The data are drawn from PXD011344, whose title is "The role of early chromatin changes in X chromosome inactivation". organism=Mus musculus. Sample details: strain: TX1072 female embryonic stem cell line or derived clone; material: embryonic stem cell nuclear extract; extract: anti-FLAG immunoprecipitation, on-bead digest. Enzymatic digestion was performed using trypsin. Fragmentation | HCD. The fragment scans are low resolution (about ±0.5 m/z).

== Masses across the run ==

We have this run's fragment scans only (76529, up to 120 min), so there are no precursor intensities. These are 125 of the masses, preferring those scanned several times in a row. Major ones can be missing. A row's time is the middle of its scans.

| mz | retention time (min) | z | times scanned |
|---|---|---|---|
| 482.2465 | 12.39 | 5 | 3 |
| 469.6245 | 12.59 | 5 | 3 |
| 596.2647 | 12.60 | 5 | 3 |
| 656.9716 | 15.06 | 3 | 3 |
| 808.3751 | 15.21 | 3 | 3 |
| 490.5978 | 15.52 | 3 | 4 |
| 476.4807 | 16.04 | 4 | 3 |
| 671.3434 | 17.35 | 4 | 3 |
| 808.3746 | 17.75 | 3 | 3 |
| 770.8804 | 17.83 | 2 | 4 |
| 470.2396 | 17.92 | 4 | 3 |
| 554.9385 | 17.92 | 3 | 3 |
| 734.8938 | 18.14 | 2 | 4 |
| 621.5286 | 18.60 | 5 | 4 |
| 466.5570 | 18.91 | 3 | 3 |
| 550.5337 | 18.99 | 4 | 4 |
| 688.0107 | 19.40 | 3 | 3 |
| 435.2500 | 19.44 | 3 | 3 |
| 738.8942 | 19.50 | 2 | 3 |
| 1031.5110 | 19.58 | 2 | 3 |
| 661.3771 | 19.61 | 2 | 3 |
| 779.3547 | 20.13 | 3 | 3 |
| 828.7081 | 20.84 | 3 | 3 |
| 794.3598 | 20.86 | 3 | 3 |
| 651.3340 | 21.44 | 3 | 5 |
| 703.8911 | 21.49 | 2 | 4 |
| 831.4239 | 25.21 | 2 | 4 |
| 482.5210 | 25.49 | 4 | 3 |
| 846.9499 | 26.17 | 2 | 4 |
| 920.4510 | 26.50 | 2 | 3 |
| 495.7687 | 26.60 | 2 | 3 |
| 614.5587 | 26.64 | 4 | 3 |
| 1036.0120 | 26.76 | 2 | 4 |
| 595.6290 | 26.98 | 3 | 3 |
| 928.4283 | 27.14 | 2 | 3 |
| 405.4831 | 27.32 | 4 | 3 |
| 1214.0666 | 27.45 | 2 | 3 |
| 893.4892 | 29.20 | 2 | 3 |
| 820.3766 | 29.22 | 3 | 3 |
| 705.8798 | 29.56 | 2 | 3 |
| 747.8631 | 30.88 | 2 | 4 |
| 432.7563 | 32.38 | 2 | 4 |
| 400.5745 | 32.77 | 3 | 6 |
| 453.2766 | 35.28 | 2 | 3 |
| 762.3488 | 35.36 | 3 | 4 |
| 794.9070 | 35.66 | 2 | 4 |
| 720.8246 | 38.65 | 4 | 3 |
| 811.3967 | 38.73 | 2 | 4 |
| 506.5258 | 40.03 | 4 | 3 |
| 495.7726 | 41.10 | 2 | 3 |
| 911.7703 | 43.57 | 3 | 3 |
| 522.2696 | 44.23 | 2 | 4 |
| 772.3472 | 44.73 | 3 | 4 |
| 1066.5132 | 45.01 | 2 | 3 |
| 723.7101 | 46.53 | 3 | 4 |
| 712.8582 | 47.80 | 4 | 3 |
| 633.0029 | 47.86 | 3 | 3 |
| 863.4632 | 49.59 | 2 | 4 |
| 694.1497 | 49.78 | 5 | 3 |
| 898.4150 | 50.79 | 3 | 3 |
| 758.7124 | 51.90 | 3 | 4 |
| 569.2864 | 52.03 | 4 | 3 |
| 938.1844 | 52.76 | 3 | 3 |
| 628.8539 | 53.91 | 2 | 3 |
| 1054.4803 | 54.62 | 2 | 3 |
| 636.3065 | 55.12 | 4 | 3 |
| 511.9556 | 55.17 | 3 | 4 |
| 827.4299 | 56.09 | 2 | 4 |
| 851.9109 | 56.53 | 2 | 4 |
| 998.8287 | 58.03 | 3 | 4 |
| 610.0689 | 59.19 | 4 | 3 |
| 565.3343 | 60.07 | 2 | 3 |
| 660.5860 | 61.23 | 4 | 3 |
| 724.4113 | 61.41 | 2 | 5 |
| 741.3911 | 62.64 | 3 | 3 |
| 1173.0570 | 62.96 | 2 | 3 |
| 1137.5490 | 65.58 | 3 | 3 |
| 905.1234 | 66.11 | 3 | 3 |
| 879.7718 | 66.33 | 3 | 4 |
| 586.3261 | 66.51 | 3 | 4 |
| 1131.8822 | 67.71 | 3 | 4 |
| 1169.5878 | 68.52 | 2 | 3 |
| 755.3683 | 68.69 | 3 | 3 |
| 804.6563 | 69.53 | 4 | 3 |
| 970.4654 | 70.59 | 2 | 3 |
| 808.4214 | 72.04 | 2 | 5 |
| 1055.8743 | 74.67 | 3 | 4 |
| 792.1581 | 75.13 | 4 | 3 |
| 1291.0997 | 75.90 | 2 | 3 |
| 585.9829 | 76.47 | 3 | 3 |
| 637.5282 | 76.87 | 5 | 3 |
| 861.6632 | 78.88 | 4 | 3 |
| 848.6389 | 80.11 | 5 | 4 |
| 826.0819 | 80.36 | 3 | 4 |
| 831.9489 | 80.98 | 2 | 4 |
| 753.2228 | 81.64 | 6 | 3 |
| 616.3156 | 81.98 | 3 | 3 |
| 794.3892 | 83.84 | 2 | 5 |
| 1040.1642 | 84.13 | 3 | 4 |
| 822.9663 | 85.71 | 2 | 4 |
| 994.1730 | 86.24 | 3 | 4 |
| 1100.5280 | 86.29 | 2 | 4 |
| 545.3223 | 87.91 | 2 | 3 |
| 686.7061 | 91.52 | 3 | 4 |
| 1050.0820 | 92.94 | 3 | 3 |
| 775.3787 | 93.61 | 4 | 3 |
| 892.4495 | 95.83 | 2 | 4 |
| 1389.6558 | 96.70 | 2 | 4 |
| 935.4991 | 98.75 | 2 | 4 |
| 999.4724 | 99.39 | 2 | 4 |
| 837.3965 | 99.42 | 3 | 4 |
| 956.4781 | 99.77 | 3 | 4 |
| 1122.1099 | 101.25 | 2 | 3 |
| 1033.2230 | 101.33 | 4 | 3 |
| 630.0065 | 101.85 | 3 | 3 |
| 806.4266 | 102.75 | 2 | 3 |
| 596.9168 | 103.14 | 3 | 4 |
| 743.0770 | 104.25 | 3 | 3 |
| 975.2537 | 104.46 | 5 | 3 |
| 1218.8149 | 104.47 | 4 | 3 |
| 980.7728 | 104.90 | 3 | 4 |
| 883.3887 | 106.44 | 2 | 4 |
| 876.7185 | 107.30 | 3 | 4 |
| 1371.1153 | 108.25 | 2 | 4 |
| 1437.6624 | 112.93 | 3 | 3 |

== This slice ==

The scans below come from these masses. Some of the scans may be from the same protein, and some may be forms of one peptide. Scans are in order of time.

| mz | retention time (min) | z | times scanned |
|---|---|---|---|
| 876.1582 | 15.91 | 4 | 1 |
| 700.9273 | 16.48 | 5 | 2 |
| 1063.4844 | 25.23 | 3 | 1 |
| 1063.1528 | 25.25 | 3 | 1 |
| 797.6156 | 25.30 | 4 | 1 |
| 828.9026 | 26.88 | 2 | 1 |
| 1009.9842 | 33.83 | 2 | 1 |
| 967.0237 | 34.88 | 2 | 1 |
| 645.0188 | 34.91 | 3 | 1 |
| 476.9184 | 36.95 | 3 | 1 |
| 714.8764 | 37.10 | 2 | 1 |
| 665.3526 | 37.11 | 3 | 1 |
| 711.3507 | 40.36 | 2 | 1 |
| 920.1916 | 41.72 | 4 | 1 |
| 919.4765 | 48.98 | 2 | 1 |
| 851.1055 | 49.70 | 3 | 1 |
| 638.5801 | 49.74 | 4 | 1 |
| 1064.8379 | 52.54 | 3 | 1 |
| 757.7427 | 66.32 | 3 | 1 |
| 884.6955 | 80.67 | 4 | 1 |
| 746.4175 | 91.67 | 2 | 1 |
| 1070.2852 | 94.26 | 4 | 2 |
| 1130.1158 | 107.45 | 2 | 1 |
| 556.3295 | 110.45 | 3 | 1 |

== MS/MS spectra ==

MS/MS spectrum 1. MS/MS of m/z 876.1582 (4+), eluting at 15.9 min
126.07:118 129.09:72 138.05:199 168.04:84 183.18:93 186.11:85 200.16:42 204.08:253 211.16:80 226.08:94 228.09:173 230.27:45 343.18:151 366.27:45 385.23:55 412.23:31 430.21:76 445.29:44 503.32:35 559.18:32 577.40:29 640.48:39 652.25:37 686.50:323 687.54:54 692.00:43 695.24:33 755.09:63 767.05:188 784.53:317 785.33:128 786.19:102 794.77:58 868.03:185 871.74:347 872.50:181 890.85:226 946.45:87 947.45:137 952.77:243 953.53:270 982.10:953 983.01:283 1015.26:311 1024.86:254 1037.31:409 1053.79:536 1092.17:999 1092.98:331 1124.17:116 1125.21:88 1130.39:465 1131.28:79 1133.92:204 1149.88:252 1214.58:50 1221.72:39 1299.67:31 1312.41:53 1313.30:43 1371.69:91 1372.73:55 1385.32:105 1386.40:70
Candidates:
1. LNDSQSWNEEPKPGHSSVHPQSLGPSQEEGSR selected as M+1: 95%
Protein: Junctional cadherin 5-associated protein (Jcad, Q5DTX6)
Fragment matches:
- a2, 200.16
- b2-NH3, 211.16
- b2, 228.09
- b3, 343.18
- b4-H2O, 412.23
- y8++, 445.29
- y5-H2O, 559.18
- y5, 577.40
- y18+++, 640.48
- y13++, 686.50
- y20+++, 692.00
- y14++, 755.09
- y22+++, 767.05
- y9, 946.45
- b17++, 947.45
- y26+++, 952.77
- y27+++, 982.10
- y28+++, 1024.86
- y20++, 1037.31
- y29+++, 1053.79
- y30+++ or y21-H2O++, 1092.17
- y22++, 1149.88
- y23++, 1214.58
- b22++, 1221.72
- y13, 1371.69
- y13 M+1, 1372.73

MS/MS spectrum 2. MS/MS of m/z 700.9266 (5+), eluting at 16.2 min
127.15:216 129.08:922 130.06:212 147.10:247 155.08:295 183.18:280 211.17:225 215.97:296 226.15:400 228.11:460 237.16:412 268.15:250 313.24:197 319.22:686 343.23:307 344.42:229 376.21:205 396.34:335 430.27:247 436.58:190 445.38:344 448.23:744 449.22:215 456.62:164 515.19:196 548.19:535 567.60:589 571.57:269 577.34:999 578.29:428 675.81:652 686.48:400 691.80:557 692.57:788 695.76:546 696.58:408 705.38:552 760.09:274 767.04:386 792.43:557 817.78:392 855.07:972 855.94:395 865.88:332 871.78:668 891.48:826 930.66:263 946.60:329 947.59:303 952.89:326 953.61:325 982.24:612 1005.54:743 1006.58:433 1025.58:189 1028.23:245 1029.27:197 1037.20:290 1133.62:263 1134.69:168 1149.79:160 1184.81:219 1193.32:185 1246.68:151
Candidates:
1. LNDSQSWNEEPKPGHSSVHPQSLGPSQEEGSR: 99%
Protein: Junctional cadherin 5-associated protein (Jcad, Q5DTX6)
Fragment matches:
- b2-NH3, 211.17
- b2, 228.11
- y3, 319.22
- b3, 343.23
- b4, 430.27
- y8++, 445.38
- y4, 448.23
- y4 M+1, 449.22
- y5, 577.34
- y5 M+1, 578.29
- y13++, 686.48
- y20+++, 691.80
- y6, 705.38
- y22+++, 767.04
- y7, 792.43
- b24+++, 871.78
- y17++, 891.48
- y9, 946.60
- y26+++, 952.89
- y20-H2O++, 1028.23
- y20++, 1037.20
- y22++, 1149.79

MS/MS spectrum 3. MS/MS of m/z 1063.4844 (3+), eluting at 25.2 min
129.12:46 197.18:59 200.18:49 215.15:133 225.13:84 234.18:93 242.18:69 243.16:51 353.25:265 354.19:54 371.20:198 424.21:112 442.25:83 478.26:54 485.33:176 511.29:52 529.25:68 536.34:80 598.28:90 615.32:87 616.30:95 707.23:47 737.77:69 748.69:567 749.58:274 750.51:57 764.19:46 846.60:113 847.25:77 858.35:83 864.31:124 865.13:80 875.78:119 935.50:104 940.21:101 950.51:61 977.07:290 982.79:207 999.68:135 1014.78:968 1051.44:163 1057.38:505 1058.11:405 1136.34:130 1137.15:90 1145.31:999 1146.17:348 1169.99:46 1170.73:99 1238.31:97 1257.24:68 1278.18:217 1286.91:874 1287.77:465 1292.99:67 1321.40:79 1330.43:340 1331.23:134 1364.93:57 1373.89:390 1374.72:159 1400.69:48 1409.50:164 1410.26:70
Candidates:
1. ELQASSPWPGHQ(+0.98)YRDQQTQTSFHEDSK: 30%
2. ELQASSPWPGHQYRDQQTQ(+0.98)TSFHEDSK: 15%
3. ELQASSPWPGHQYRDQ(+0.98)QTQTSFHEDSK: 15%
4. ELQASSPWPGHQYRDQQ(+0.98)TQTSFHEDSK: 15%
Protein: Junctional cadherin 5-associated protein (Jcad, Q5DTX6), if the peptide is right
Fragment matches under the best match:
- y1-H2O, 129.12
- a2, 215.15
- b2-H2O, 225.13
- y2, 234.18
- b3-H2O, 353.25
- b3, 371.20
- b4-H2O, 424.21
- b4, 442.25
- y4, 478.26
- b5-H2O, 511.29
- b5, 529.25
- b6-H2O or y5-NH3, 598.28
- y5, 615.32
- b6, 616.30
- y19+++, 764.19
- y15++, 935.50
- y24+++, 940.21
- y8, 950.51
- y25+++, 982.79
- b26+++ or y26-H2O+++, 1014.78
- precursor-H2O+++, 1057.38
- y19++, 1145.31
- b20++, 1170.73
- y20++, 1238.31
- y21-H2O++, 1278.18
- y21++, 1286.91
- y22++, 1330.43
- y23++, 1373.89
- y24-H2O++, 1400.69
- y24++, 1409.50

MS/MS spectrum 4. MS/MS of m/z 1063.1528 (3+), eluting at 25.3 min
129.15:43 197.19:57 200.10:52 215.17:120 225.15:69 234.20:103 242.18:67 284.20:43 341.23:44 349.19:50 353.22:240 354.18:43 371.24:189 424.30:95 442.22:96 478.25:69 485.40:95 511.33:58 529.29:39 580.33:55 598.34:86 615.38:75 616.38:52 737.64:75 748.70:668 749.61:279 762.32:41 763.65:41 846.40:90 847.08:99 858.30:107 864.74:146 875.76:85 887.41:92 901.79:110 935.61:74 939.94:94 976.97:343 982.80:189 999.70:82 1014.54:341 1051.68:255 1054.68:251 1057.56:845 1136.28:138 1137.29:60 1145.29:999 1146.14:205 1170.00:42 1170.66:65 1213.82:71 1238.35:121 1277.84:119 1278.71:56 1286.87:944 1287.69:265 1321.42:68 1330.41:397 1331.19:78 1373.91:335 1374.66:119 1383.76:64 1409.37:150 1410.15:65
Candidates:
1. ELQASSPWPGHQYRDQQTQTSFHEDSK: 99%
Protein: Junctional cadherin 5-associated protein (Jcad, Q5DTX6)
Fragment matches:
- y1-H2O, 129.15
- a2, 215.17
- b2-H2O, 225.15
- y2, 234.20
- y3, 349.19
- b3-H2O, 353.22
- b3, 371.24
- b4-H2O, 424.30
- b4, 442.22
- y4, 478.25
- b5-H2O, 511.33
- b5, 529.29
- b6-H2O or y5-NH3, 598.34
- y5, 615.38
- y6, 762.32
- y21+++, 858.30
- y22+++, 887.41
- y15++, 935.61
- y24+++, 939.94
- y25+++, 982.80
- y16++, 999.70
- b26+++, 1014.54
- precursor-H2O+++, 1057.56
- y19-H2O++, 1136.28
- y19++, 1145.29
- b20++, 1170.00
- b21++, 1213.82
- y20++, 1238.35
- y21++, 1286.87
- y22++, 1330.41
- y23++, 1373.91
- y24++, 1409.37

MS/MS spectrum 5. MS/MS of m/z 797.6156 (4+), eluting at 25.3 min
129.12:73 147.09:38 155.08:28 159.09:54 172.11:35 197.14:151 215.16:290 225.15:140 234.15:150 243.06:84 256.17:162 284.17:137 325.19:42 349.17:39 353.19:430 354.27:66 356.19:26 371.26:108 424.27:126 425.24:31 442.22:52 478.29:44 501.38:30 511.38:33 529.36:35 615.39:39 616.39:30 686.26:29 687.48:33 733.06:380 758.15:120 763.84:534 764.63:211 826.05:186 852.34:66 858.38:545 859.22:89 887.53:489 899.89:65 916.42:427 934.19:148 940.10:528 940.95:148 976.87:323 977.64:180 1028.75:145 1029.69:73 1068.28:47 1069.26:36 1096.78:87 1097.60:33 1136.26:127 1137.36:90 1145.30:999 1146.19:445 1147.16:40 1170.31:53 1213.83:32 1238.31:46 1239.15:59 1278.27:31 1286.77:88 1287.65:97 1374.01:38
The same neutral mass as scan 4, at another charge and at about the same time. Recurring here: scan 4's y3, y4, y5, y19++, y20++, y21++, y22+++ and y24+++.
Candidates:
1. ELQASSPWPGHQYRDQQTQTSFHEDSK: 99%
Protein: Junctional cadherin 5-associated protein (Jcad, Q5DTX6)
Fragment matches:
- y1-H2O, 129.12
- y1, 147.09
- imm. W, 159.09
- a2, 215.16
- b2-H2O, 225.15
- y2, 234.15
- b2, 243.06
- y3, 349.17
- b3-H2O, 353.19
- b3-H2O M+1, 354.27
- b3, 371.26
- b4-H2O, 424.27
- b4, 442.22
- y4, 478.29
- b5-H2O, 511.38
- b5, 529.36
- y5, 615.39
- y19+++, 763.84
- y20+++, 826.05
- y21+++ or b22+++, 858.38
- y22+++, 887.53
- y23+++, 916.42
- y24+++, 940.10
- y17++, 1068.28
- y18++, 1096.78
- y19-H2O++, 1136.26
- y19++, 1145.30
- b20++, 1170.31
- b21++, 1213.83
- y20++, 1238.31
- y21++, 1286.77

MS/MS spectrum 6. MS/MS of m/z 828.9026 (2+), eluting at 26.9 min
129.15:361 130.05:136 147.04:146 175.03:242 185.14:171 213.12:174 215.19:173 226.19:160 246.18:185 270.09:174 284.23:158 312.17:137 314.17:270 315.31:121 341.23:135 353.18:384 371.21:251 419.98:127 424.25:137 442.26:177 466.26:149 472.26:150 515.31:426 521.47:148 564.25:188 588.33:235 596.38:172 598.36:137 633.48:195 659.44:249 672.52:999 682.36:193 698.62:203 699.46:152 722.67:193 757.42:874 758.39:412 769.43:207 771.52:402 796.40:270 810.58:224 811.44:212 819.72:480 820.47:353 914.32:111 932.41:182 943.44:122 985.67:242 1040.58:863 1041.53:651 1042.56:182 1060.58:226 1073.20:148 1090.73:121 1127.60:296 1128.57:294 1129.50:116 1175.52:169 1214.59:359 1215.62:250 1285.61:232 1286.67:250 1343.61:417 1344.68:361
Candidates:
1. ELQASSPWPGHQYR selected as M+1: 99%
Protein: Junctional cadherin 5-associated protein (Jcad, Q5DTX6)
Fragment matches:
- y1, 175.03
- a2, 215.19
- b3-H2O, 353.18
- b3, 371.21
- b4-H2O, 424.25
- b4, 442.26
- y3, 466.26
- y7++, 472.26
- y9++, 564.25
- a6, 588.33
- b6-H2O, 598.36
- y6, 757.42
- y6 M+1, 758.39
- precursor-H2O++, 819.72
- y7, 943.44
- y8, 1040.58
- y8 M+1, 1041.53
- y9, 1127.60
- y10, 1214.59
- y10 M+1, 1215.62
- y11, 1285.61

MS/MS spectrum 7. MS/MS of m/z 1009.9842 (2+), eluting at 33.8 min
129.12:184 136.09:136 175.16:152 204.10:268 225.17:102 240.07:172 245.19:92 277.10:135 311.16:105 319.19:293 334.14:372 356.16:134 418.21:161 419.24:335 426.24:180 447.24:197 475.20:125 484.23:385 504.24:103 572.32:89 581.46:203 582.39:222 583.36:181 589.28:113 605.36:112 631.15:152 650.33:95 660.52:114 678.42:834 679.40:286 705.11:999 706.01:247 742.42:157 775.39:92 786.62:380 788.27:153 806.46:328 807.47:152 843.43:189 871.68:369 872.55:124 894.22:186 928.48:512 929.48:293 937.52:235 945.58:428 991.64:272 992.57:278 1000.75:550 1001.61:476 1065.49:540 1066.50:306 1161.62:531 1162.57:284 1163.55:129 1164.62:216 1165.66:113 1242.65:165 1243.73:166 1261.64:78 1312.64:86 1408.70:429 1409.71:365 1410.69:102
Candidates:
1. FEGLYPFVHGEHTSQNR selected as M+1: 99%
Protein: Junctional cadherin 5-associated protein (Jcad, Q5DTX6)
Fragment matches:
- imm. Y, 136.09
- y1, 175.16
- b2, 277.10
- b3, 334.14
- a4, 419.24
- b4, 447.24
- y4, 504.24
- a5, 582.39
- y5, 605.36
- y12++, 705.11
- y6, 742.42
- y13++, 786.62
- y15++, 871.68
- y8, 928.48
- y8 M+1, 929.48
- precursor-H2O++, 1000.75
- y9, 1065.49
- y9 M+1, 1066.50
- y10, 1164.62
- y10 M+1, 1165.66
- y12, 1408.70
- y12 M+1, 1409.71

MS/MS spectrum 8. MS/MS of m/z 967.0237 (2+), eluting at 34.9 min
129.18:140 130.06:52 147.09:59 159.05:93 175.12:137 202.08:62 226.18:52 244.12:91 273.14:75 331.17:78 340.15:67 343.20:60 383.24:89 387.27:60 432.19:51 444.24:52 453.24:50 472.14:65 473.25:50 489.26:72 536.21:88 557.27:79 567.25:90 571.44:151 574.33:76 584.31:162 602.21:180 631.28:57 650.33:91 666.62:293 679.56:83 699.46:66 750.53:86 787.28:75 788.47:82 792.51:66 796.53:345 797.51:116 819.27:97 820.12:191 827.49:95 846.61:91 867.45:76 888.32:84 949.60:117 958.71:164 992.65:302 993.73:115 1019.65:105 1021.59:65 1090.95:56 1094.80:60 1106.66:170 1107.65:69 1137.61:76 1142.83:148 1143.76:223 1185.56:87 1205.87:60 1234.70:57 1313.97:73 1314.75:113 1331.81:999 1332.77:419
Candidates:
1. GTSDQLPGANPVPKPEVVK: 99%
Protein: Junctional cadherin 5-associated protein (Jcad, Q5DTX6)
Fragment matches:
- y1-H2O, 129.18
- y1, 147.09
- b2, 159.05
- b4-H2O, 343.20
- b5-NH3, 472.14
- b5, 489.26
- y5, 571.44
- a6, 574.33
- b6-H2O, 584.31
- b6, 602.21
- y13++, 666.62
- y7, 796.53
- y7 M+1, 797.51
- b9, 827.49
- y17++, 888.32
- y9, 992.65
- y9 M+1, 993.73
- b11-NH3, 1021.59
- y10, 1106.66
- y10 M+1, 1107.65
- b12, 1137.61
- y13-NH3, 1314.75
- y13, 1331.81
- y13 M+1, 1332.77

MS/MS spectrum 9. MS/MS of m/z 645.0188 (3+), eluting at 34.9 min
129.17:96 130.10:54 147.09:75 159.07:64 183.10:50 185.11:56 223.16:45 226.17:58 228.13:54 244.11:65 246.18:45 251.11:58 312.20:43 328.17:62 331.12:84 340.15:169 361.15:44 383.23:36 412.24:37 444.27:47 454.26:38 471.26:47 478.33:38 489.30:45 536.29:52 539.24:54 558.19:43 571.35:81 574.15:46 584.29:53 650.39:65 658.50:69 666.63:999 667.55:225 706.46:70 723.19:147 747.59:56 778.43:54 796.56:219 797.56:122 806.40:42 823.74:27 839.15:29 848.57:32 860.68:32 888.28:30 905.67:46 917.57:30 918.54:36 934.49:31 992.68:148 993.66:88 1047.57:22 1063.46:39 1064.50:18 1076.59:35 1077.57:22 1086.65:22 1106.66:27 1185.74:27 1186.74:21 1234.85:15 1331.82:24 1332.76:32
The same neutral mass as scan 8, at another charge and at about the same time. Shared peaks include that scan's b5, y1, y5, y7, y9, y10, y13 and y13++.
Candidates:
1. GTSDQLPGANPVPKPEVVK: 99%
Protein: Junctional cadherin 5-associated protein (Jcad, Q5DTX6)
Fragment matches:
- y1-H2O, 129.17
- y1, 147.09
- b2, 159.07
- b4, 361.15
- b5, 489.30
- y5, 571.35
- b6-H2O, 584.29
- y13++, 666.63
- y14++, 723.19
- y7, 796.56
- y7 M+1, 797.56
- y9, 992.68
- y9 M+1, 993.66
- y10, 1106.66
- y12, 1234.85
- y13, 1331.82

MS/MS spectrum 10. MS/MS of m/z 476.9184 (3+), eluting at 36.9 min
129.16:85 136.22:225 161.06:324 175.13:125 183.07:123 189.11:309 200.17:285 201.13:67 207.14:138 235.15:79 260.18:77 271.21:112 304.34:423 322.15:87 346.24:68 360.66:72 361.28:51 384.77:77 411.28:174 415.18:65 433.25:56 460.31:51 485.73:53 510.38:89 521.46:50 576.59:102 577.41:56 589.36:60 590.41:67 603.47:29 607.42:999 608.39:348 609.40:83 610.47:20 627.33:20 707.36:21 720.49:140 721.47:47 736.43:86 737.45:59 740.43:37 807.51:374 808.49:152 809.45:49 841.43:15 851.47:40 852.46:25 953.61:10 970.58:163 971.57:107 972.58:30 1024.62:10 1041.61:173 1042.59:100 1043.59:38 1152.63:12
Candidates:
1. GMAQAYSLPVHVR: 99%
Protein: Junctional cadherin 5-associated protein (Jcad, Q5DTX6)
Fragment matches:
- imm. Y, 136.22
- a2, 161.06
- y1, 175.13
- b2, 189.11
- b3, 260.18
- y5++, 304.34
- b7-H2O++, 346.24
- y6++, 360.66
- y3, 411.28
- b9++, 460.31
- y8++, 485.73
- y4, 510.38
- y9++, 521.46
- y10-H2O++, 576.59
- y5-H2O, 589.36
- y5-NH3, 590.41
- y5, 607.42
- y5 M+1, 608.39
- y6, 720.49
- y6 M+1, 721.47
- y7, 807.51
- y7 M+1, 808.49
- y8, 970.58
- y8 M+1, 971.57
- y9, 1041.61
- y9 M+1, 1042.59

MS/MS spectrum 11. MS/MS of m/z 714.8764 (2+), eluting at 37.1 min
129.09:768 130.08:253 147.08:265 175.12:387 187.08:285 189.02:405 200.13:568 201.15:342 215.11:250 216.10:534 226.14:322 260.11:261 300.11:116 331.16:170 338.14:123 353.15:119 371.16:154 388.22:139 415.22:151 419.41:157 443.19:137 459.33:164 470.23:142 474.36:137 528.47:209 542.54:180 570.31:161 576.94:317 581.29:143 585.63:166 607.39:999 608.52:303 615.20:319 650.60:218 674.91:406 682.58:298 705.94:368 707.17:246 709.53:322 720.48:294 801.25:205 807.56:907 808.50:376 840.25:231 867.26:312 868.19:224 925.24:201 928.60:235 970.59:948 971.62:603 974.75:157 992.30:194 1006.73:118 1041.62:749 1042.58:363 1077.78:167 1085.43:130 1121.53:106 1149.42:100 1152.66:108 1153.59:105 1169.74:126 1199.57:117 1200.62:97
The same neutral mass as scan 10, in a different charge state and at about the same time. Recurring here: that scan's b2, b3, y1, y5, y6, y7, y8 and y9.
Candidates:
1. GMAQAYSLPVHVR: 99%
Protein: Junctional cadherin 5-associated protein (Jcad, Q5DTX6)
Fragment matches:
- y1, 175.12
- b2, 189.02
- b3, 260.11
- b4-NH3, 371.16
- b4, 388.22
- b5, 459.33
- y10++, 585.63
- y5, 607.39
- y5 M+1, 608.52
- precursor-H2O++, 705.94
- y6, 720.48
- y7, 807.56
- y7 M+1, 808.50
- y8, 970.59
- y8 M+1, 971.62
- y9, 1041.62
- y9 M+1, 1042.58
- y10-NH3, 1152.66
- y10, 1169.74

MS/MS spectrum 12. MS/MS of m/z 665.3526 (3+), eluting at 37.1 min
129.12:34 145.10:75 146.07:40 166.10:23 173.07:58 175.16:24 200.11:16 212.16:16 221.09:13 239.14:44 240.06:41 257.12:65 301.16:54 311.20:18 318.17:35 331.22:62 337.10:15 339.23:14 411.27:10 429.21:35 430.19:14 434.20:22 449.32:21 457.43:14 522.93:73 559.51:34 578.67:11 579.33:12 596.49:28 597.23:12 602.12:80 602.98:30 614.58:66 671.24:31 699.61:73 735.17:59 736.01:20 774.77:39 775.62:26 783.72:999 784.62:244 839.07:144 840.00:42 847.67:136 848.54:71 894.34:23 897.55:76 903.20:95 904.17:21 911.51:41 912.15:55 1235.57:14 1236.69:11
Candidates:
1. TAQQPAGLALENVASPDRR: 99%
Protein: Junctional cadherin 5-associated protein (Jcad, Q5DTX6)
Fragment matches:
- a2, 145.10
- y2++, 166.10
- b2, 173.07
- y1, 175.16
- b3, 301.16
- y2, 331.22
- y17-H2O+++, 602.12
- y11++, 614.58
- y13++, 699.61
- y14++, 735.17
- y15++, 783.72
- y16++, 847.67
- y8-NH3, 897.55
- y17++, 911.51

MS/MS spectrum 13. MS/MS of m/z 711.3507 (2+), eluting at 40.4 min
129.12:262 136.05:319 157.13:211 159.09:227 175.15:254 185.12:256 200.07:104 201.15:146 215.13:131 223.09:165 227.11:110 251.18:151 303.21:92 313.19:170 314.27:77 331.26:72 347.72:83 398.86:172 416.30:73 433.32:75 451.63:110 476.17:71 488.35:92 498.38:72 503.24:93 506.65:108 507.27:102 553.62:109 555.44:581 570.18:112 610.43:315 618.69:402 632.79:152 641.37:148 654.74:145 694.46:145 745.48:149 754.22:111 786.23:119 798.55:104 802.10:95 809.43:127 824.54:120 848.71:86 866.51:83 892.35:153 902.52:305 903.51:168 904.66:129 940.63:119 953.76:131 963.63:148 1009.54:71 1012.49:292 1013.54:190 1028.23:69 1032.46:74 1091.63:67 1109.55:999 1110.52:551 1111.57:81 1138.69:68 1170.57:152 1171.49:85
Candidates:
1. LAQPPEFYEEAK: 90%
Protein: Junctional cadherin 5-associated protein (Jcad, Q5DTX6)
Fragment matches:
- y1-H2O, 129.12
- imm. Y, 136.05
- a2, 157.13
- b2, 185.12
- y2-H2O, 200.07
- y2-NH3, 201.15
- b3, 313.19
- y4, 476.17
- y8++, 506.65
- b5, 507.27
- y9++, 555.44
- y10-H2O++, 610.43
- y11++, 654.74
- y6, 786.23
- y8, 1012.49
- y8 M+1, 1013.54
- y9-H2O, 1091.63
- y9, 1109.55
- y9 M+1, 1110.52

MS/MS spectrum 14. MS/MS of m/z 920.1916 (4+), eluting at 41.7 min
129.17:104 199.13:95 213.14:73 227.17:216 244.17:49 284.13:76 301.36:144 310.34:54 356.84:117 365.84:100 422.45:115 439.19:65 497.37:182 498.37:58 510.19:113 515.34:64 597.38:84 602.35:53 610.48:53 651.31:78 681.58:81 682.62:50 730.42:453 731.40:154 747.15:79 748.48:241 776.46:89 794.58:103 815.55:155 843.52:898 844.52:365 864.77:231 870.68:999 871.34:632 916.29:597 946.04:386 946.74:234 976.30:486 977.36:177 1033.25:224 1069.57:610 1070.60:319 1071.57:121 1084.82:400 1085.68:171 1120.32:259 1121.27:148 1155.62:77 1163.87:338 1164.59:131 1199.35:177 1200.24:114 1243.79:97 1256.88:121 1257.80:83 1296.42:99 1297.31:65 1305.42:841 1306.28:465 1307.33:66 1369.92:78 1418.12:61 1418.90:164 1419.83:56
Candidates:
1. RTEQSQLPEPDASACNPSSSREDSSHSLALPVGPK: 99%
Protein: Junctional cadherin 5-associated protein (Jcad, Q5DTX6)
Fragment matches:
- a1 or y1-H2O, 129.17
- y2-NH3, 227.17
- y2, 244.17
- y3-NH3, 284.13
- y3, 301.36
- b6++, 365.84
- b7++, 422.45
- y5, 497.37
- y10++, 510.19
- b4, 515.34
- b5, 602.35
- y6, 610.48
- y19+++, 651.31
- y7, 681.58
- b6, 730.42
- b6 M+1, 731.40
- y8-H2O or y23+++, 776.46
- y8, 794.58
- a7, 815.55
- b7, 843.52
- b7 M+1, 844.52
- y26+++, 870.68
- y28+++, 946.04
- y19++, 976.30
- y20++, 1033.25
- b9, 1069.57
- b9 M+1, 1070.60
- y21++, 1084.82
- y22++, 1120.32
- y23++, 1163.87
- y24++, 1199.35
- b23++, 1243.79
- y25++, 1256.88
- y26++, 1305.42
- y27++, 1369.92
- y28++, 1418.12

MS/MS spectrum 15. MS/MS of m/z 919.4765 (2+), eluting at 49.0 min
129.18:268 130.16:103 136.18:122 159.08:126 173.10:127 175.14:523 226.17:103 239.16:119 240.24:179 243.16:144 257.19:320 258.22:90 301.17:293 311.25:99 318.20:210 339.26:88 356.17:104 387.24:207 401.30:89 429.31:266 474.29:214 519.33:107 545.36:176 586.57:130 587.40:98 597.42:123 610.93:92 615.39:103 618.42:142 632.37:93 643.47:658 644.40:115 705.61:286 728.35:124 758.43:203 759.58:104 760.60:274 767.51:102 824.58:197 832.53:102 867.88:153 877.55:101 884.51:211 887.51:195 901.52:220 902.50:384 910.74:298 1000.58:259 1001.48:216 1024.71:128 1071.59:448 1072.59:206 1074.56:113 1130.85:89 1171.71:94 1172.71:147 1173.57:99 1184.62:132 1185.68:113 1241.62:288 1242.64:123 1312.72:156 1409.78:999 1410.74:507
Against scan 12, the neutral mass is about 156.10 Da lighter. Shared peaks include that scan's b2, b3 and y1. Shifted by that mass, divided by the ion's charge: that scan's y15++ to 705.61 (y14++ here).
Candidates:
1. TAQQPAGLALENVASPDR: 99%
Protein: Junctional cadherin 5-associated protein (Jcad, Q5DTX6)
Fragment matches:
- b2, 173.10
- y1, 175.14
- b3, 301.17
- y3, 387.24
- a4, 401.30
- b4, 429.31
- y4, 474.29
- y5, 545.36
- b6, 597.42
- y6, 644.40
- y14++, 705.61
- y7, 758.43
- y7 M+1, 759.58
- b8, 767.51
- y8, 887.51
- precursor-H2O++, 910.74
- y9, 1000.58
- y10, 1071.59
- y10 M+1, 1072.59
- y11, 1184.62
- y11 M+1, 1185.68
- y12, 1241.62
- y12 M+1, 1242.64
- y13, 1312.72
- y14, 1409.78
- y14 M+1, 1410.74

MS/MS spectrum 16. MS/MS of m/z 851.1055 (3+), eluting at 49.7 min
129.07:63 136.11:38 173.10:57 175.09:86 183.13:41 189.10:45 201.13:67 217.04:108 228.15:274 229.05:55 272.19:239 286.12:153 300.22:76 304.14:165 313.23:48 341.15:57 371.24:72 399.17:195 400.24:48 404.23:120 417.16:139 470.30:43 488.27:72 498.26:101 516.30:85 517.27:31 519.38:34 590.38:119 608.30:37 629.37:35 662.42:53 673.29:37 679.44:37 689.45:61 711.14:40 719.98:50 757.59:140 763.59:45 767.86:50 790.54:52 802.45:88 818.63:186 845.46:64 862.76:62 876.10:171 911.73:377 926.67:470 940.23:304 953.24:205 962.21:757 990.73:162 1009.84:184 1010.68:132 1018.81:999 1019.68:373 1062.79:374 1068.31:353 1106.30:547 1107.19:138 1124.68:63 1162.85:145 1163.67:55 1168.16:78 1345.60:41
Candidates:
1. SESLVLATDTNNNDFKLVADKTR: 99%
Protein: Junctional cadherin 5-associated protein (Jcad, Q5DTX6)
Fragment matches:
- y1, 175.09
- a2, 189.10
- b2, 217.04
- b3-H2O, 286.12
- b3, 304.14
- b4-H2O, 399.17
- b4-H2O M+1, 400.24
- y3, 404.23
- b4, 417.16
- a5, 488.27
- b5-H2O, 498.26
- b5, 516.30
- b5 M+1, 517.27
- y4, 519.38
- y5, 590.38
- b6, 629.37
- y18+++, 679.44
- y6, 689.45
- y12++, 711.14
- y13++, 767.86
- y7, 802.45
- y14++, 818.63
- y15++, 876.10
- y16++, 926.67
- y17-H2O++, 953.24
- y17++, 962.21
- y18-H2O++ or y18-NH3++, 1009.84
- y18++, 1018.81
- y19++, 1068.31
- y20++, 1124.68
- y21++, 1168.16

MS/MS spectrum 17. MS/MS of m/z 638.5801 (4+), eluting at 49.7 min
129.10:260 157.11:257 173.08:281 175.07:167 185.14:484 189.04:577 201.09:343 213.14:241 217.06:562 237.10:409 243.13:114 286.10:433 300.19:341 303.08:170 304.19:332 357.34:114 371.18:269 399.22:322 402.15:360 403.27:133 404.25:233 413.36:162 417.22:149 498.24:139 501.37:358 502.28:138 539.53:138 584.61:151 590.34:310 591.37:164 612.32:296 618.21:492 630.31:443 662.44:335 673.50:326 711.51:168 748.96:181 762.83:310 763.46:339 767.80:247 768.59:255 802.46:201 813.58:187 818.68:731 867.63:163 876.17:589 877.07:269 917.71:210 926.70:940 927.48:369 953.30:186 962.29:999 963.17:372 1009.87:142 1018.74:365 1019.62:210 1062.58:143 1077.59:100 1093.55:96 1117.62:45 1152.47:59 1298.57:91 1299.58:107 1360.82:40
Same neutral mass as scan 16, at another charge and at about the same time. Recurring here: that scan's y5, y7, y13++, y14++, y15++, y16++, y17++ and y18++.
Candidates:
1. SESLVLATDTNNNDFKLVADKTR: 99%
Protein: Junctional cadherin 5-associated protein (Jcad, Q5DTX6)
Fragment matches:
- y1-H2O, 157.11
- y1, 175.07
- a2, 189.04
- b2, 217.06
- b3-H2O, 286.10
- b3, 304.19
- b4-H2O, 399.22
- y3, 404.25
- b4, 417.22
- b5-H2O, 498.24
- y9++, 539.53
- y15+++, 584.61
- y5, 590.34
- y16+++, 618.21
- y13++, 767.80
- y7, 802.46
- y14++, 818.68
- y15++, 876.17
- y16-H2O++, 917.71
- y16++, 926.70
- y17++, 962.29
- y18++, 1018.74
- y9, 1077.59

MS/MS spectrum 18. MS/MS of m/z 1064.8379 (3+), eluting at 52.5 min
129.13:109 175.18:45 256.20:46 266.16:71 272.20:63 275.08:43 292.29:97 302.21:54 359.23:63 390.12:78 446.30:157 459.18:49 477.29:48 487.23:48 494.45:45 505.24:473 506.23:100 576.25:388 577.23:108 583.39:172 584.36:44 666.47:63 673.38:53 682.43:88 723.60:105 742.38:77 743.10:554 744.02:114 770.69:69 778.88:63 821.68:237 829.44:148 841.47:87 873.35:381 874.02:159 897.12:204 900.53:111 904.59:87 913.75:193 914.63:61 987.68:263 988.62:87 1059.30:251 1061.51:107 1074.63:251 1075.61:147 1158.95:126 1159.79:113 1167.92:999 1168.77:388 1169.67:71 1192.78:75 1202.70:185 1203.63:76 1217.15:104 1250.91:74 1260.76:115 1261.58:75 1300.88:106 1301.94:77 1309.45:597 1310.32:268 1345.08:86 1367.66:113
Candidates:
1. (-17.03)-QYDDAPSVPRGPTPSPVNEQSSAFVHSSPR: 99%
Protein: Junctional cadherin 5-associated protein (Jcad, Q5DTX6)
Fragment matches:
- y1, 175.18
- y2, 272.20
- b2, 275.08
- y5++, 292.29
- y3, 359.23
- b3, 390.12
- y4, 446.30
- a4, 477.29
- b4-H2O, 487.23
- y9++, 494.45
- b4, 505.24
- b4 M+1, 506.23
- b5, 576.25
- b5 M+1, 577.23
- y5, 583.39
- y5 M+1, 584.36
- y12++, 666.47
- b6, 673.38
- y6, 682.43
- y13++, 723.60
- b7-H2O, 742.38
- y22+++, 778.88
- y15++, 821.68
- y7, 829.44
- y25+++, 873.35
- y26+++, 897.12
- y8, 900.53
- y17-H2O++, 904.59
- y17++, 913.75
- y9 or b19-NH3++, 987.68
- precursor-H2O+++, 1059.30
- y10, 1074.63
- y10 M+1, 1075.61
- y22++, 1167.92
- y11, 1202.70
- y11 M+1, 1203.63
- y23++, 1217.15
- y24++, 1260.76
- y25++, 1309.45
- y26++, 1345.08
- b13, 1367.66

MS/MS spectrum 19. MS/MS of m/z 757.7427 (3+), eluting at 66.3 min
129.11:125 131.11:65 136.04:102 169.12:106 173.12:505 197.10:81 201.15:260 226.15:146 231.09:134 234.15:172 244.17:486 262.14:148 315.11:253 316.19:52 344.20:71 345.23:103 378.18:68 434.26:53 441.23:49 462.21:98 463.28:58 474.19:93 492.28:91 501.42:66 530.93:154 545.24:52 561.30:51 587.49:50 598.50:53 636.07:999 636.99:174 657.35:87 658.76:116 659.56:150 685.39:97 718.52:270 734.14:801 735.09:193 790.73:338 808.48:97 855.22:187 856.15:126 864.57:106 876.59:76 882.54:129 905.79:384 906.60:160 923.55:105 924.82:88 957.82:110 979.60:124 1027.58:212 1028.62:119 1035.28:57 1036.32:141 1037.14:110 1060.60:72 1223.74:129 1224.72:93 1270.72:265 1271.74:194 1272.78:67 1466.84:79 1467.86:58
Candidates:
1. SLNFTEIPVPLHDGHITGVPK: 99%
Protein: Junctional cadherin 5-associated protein (Jcad, Q5DTX6)
Fragment matches:
- y1-H2O, 129.11
- a2, 173.12
- b2, 201.15
- y2-H2O, 226.15
- y2, 244.17
- b3, 315.11
- a4, 434.26
- b4, 462.21
- y5, 501.42
- y10++, 530.93
- b5-H2O, 545.24
- y11++, 587.49
- y12++, 636.07
- y13++, 685.39
- y14++, 734.14
- y15++, 790.73
- y8, 808.48
- y16++, 855.22
- y17++, 905.79
- y9, 923.55
- y19++, 1036.32
- y10, 1060.60
- y12, 1270.72
- y12 M+1, 1271.74
- y14, 1466.84
- y14 M+1, 1467.86

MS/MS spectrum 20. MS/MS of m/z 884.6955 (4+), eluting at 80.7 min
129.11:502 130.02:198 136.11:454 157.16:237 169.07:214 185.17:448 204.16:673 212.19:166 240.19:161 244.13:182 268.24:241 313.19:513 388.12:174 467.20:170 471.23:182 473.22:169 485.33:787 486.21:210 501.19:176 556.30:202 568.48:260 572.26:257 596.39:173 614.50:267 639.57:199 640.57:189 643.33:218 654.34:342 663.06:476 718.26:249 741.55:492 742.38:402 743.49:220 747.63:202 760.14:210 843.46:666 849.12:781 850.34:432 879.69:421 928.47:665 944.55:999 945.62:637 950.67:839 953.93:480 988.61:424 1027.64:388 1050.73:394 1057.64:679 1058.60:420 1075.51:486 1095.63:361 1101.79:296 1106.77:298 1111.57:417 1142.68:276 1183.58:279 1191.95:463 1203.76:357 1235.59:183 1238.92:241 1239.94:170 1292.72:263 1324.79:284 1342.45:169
Candidates:
1. LAQPPEFYEEAKLDDTSYNPGLLTTQEPAIGK: 90%
Protein: Junctional cadherin 5-associated protein (Jcad, Q5DTX6)
Fragment matches:
- y1-H2O, 129.11
- imm. Y, 136.11
- a2, 157.16
- b2, 185.17
- y2, 204.16
- b3, 313.19
- y5, 485.33
- y5 M+1, 486.21
- y6-H2O, 596.39
- y6 or y12++, 614.50
- y13++, 663.06
- y7, 742.38
- y7 M+1, 743.49
- y8, 843.46
- b8-H2O, 928.47
- y9, 944.55
- y9 M+1, 945.62
- y10, 1057.64
- y10 M+1, 1058.60
- b9, 1075.51
- b19++, 1106.77
- b21++, 1183.58
- y13, 1324.79

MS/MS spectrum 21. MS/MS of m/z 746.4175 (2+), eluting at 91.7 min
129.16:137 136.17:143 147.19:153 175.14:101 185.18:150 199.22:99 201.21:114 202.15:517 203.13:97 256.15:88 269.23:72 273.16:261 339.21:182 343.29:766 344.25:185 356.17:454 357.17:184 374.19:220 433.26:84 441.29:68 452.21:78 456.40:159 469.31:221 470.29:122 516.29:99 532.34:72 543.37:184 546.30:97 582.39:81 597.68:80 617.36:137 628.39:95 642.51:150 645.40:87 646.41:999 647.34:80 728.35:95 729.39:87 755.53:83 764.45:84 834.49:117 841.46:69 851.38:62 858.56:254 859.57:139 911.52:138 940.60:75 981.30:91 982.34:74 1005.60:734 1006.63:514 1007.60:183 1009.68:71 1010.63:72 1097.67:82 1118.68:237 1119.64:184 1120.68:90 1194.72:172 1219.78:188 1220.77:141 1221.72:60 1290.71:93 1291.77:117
Candidates:
1. SNATIFCLVSIPVK: 99%
Protein: Junctional cadherin 5-associated protein (Jcad, Q5DTX6)
Fragment matches:
- y1-H2O, 129.16
- y1, 147.19
- b2-NH3, 185.18
- b2, 202.15
- b3-NH3, 256.15
- b3, 273.16
- y3, 343.29
- b4-H2O, 356.17
- b4, 374.19
- y4, 456.40
- b5-H2O, 469.31
- y5, 543.37
- b6-NH3, 617.36
- y6, 642.51
- y7, 755.53
- y8-NH3, 841.46
- y8, 858.56
- y8 M+1, 859.57
- y9, 1005.60
- y9 M+1, 1006.63
- y10, 1118.68
- y10 M+1, 1119.64
- y11, 1219.78
- y11 M+1, 1220.77
- y12, 1290.71

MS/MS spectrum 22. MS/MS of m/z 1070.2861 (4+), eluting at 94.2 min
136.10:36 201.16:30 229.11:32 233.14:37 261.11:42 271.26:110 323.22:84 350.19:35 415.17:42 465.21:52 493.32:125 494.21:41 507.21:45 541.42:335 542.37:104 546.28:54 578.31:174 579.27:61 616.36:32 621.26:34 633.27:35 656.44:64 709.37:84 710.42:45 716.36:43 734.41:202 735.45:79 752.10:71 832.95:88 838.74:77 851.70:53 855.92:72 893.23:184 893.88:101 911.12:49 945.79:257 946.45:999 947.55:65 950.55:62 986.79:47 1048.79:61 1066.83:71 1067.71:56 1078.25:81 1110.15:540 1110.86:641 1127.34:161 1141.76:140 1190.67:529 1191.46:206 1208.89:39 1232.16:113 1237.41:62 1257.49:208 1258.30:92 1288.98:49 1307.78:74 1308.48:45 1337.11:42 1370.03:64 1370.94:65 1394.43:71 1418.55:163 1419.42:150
Candidates:
1. DLYDAMPGSPPQGLPPQPYPIATHGGSIQYIPFDDPRIR selected as M+1: 85%
Protein: Junctional cadherin 5-associated protein (Jcad, Q5DTX6)
Fragment matches:
- imm. Y, 136.10
- a2, 201.16
- b2, 229.11
- y2-NH3 or y4++, 271.26
- b4, 507.21
- y4, 541.42
- y4 M+1, 542.37
- b5, 578.31
- b5 M+1, 579.27
- y5, 656.44
- b6, 709.37
- b9, 950.55
- y17++, 986.79
- y30+++, 1110.15
- y20++, 1127.34
- y33+++, 1190.67
- y21++, 1208.89
- y22++, 1257.49
- y24++, 1370.03
- y25++, 1418.55

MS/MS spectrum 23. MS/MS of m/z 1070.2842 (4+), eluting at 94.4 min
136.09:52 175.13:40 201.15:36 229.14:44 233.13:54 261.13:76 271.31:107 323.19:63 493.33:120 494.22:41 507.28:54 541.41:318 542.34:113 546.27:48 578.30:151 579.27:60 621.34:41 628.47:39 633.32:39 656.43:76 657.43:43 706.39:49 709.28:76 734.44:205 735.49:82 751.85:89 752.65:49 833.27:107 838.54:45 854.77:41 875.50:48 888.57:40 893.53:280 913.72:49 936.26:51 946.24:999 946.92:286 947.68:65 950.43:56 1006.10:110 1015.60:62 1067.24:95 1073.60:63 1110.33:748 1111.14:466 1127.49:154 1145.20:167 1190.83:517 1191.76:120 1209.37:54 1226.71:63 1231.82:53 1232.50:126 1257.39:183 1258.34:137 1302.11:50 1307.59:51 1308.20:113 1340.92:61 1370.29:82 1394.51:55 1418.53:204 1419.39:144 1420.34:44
Candidates:
1. DLYDAMPGSPPQGLPPQPYPIATHGGSIQYIPFDDPRIR selected as M+1: 65%
2. DLYDAMPGSPPQGLPPQPYPIATHGGSIQ(+0.98)YIPFDDPRIR: 15%
Protein: Junctional cadherin 5-associated protein (Jcad, Q5DTX6), if the peptide is right
Fragment matches under the best match:
- imm. Y, 136.09
- y1, 175.13
- a2, 201.15
- b2, 229.14
- y4++ or y2-NH3, 271.31
- b4, 507.28
- y4, 541.41
- y4 M+1, 542.34
- b5, 578.30
- b5 M+1, 579.27
- y5, 656.43
- y5 M+1, 657.43
- b6, 709.28
- y20+++, 751.85
- y24+++, 913.72
- y16++, 936.26
- y25+++, 946.24
- b9, 950.43
- y8, 1015.60
- y30+++, 1110.33
- y20++ or b11-NH3, 1127.49
- y22++, 1257.39
- y25++, 1418.53

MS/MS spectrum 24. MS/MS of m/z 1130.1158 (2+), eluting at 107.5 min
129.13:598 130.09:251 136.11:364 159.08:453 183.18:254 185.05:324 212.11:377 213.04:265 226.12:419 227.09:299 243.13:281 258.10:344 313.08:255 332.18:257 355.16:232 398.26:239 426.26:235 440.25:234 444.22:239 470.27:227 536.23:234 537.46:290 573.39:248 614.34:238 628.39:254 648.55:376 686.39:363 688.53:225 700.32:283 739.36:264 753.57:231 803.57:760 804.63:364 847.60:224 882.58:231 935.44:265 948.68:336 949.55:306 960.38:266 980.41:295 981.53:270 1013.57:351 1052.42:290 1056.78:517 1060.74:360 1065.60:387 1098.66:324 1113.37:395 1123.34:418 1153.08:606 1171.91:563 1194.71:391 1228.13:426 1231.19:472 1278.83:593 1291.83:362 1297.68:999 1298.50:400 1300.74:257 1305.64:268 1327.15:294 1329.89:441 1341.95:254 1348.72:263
Candidates:
1. AERILGIEVAVESLLPS(+79.97)ARR: 40%
Protein: Junctional cadherin 5-associated protein (Jcad, Q5DTX6), if the peptide is right
Fragment matches:
- b2-H2O, 183.18
- y2-H2O, 313.08
- b4, 470.27
- b7, 753.57
- b8, 882.58
- b10, 1052.42
- y11, 1278.83

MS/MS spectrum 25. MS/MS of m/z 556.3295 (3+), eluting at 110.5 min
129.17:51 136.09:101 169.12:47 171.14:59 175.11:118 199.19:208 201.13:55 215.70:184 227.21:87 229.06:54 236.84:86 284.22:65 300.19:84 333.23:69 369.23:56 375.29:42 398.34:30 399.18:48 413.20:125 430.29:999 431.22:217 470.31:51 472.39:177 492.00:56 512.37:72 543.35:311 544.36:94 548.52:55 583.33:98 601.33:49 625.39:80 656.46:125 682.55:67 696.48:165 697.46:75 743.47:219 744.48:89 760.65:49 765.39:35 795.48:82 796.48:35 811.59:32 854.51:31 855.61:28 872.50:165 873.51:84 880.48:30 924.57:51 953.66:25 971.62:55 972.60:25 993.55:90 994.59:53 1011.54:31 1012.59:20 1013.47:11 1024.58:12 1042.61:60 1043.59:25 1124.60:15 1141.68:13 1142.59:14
Candidates:
1. ILGIEVAVESLLPSAR: 99%
Protein: Junctional cadherin 5-associated protein (Jcad, Q5DTX6)
Fragment matches:
- y1, 175.11
- a2, 199.19
- y4++, 215.70
- b2, 227.21
- y2-NH3, 229.06
- b3, 284.22
- y3, 333.23
- b8++, 398.34
- y4-NH3, 413.20
- y4, 430.29
- y4 M+1, 431.22
- y5, 543.35
- y5 M+1, 544.36
- b6, 625.39
- y6, 656.46
- b7, 696.48
- b7 M+1, 697.46
- y7, 743.47
- y7 M+1, 744.48
- b8, 795.48
- b8 M+1, 796.48
- y8-H2O, 854.51
- y8, 872.50
- y8 M+1, 873.51
- b9, 924.57
- y9, 971.62
- y9 M+1, 972.60
- b10-H2O, 993.55
- b10-H2O M+1, 994.59
- b10, 1011.54
- b10 M+1, 1012.59
- y10, 1042.61
- y10 M+1, 1043.59
- b11, 1124.60
- y11, 1141.68

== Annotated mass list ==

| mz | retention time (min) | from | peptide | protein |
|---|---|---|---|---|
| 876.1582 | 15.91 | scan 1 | LNDSQSWNEEPKPGHSSVHPQSLGPSQEEGSR selected as M+1 | Jcad |
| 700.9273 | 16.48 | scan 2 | LNDSQSWNEEPKPGHSSVHPQSLGPSQEEGSR | Jcad |
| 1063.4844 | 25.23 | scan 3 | ELQASSPWPGHQ(+0.98)YRDQQTQTSFHEDSK (only a guess) | Jcad, if the peptide is right |
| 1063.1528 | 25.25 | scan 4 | ELQASSPWPGHQYRDQQTQTSFHEDSK | Jcad |
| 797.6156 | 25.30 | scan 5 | ELQASSPWPGHQYRDQQTQTSFHEDSK | Jcad |
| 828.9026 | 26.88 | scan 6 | ELQASSPWPGHQYR selected as M+1 | Jcad |
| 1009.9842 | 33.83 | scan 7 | FEGLYPFVHGEHTSQNR selected as M+1 | Jcad |
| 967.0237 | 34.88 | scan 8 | GTSDQLPGANPVPKPEVVK | Jcad |
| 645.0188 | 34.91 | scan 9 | GTSDQLPGANPVPKPEVVK | Jcad |
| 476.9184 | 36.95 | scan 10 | GMAQAYSLPVHVR | Jcad |
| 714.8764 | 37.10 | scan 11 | GMAQAYSLPVHVR | Jcad |
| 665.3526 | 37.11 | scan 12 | TAQQPAGLALENVASPDRR | Jcad |
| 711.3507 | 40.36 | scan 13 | LAQPPEFYEEAK | Jcad |
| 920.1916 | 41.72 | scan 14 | RTEQSQLPEPDASACNPSSSREDSSHSLALPVGPK | Jcad |
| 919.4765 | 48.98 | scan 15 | TAQQPAGLALENVASPDR | Jcad |
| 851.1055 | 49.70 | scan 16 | SESLVLATDTNNNDFKLVADKTR | Jcad |
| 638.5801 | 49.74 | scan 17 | SESLVLATDTNNNDFKLVADKTR | Jcad |
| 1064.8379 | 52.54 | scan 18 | (-17.03)-QYDDAPSVPRGPTPSPVNEQSSAFVHSSPR | Jcad |
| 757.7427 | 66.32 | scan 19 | SLNFTEIPVPLHDGHITGVPK | Jcad |
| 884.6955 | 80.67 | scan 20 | LAQPPEFYEEAKLDDTSYNPGLLTTQEPAIGK | Jcad |
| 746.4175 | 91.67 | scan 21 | SNATIFCLVSIPVK | Jcad |
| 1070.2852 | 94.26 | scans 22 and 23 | DLYDAMPGSPPQGLPPQPYPIATHGGSIQYIPFDDPRIR selected as M+1 | Jcad |
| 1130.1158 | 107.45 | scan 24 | AERILGIEVAVESLLPS(+79.97)ARR (only a guess) | Jcad, if the peptide is right |
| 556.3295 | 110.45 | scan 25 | ILGIEVAVESLLPSAR | Jcad |

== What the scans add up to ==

- Scans 1, 2, 4, 5, 6, 7, 8, 9, 10, 11, 12, 13, 14, 15, 16, 17, 18, 19, 20, 21, 22 and 25: 17 peptides of Junctional cadherin 5-associated protein (Jcad, Q5DTX6). These scans cover residues 137-149, 205-221, 235-255, 397-435, 439-470, 472-501, 575-611, 673-699, 778-796, 874-924 and 1071-1121 of its 1320 residues. Scans 3, 23 and 24 may belong here too.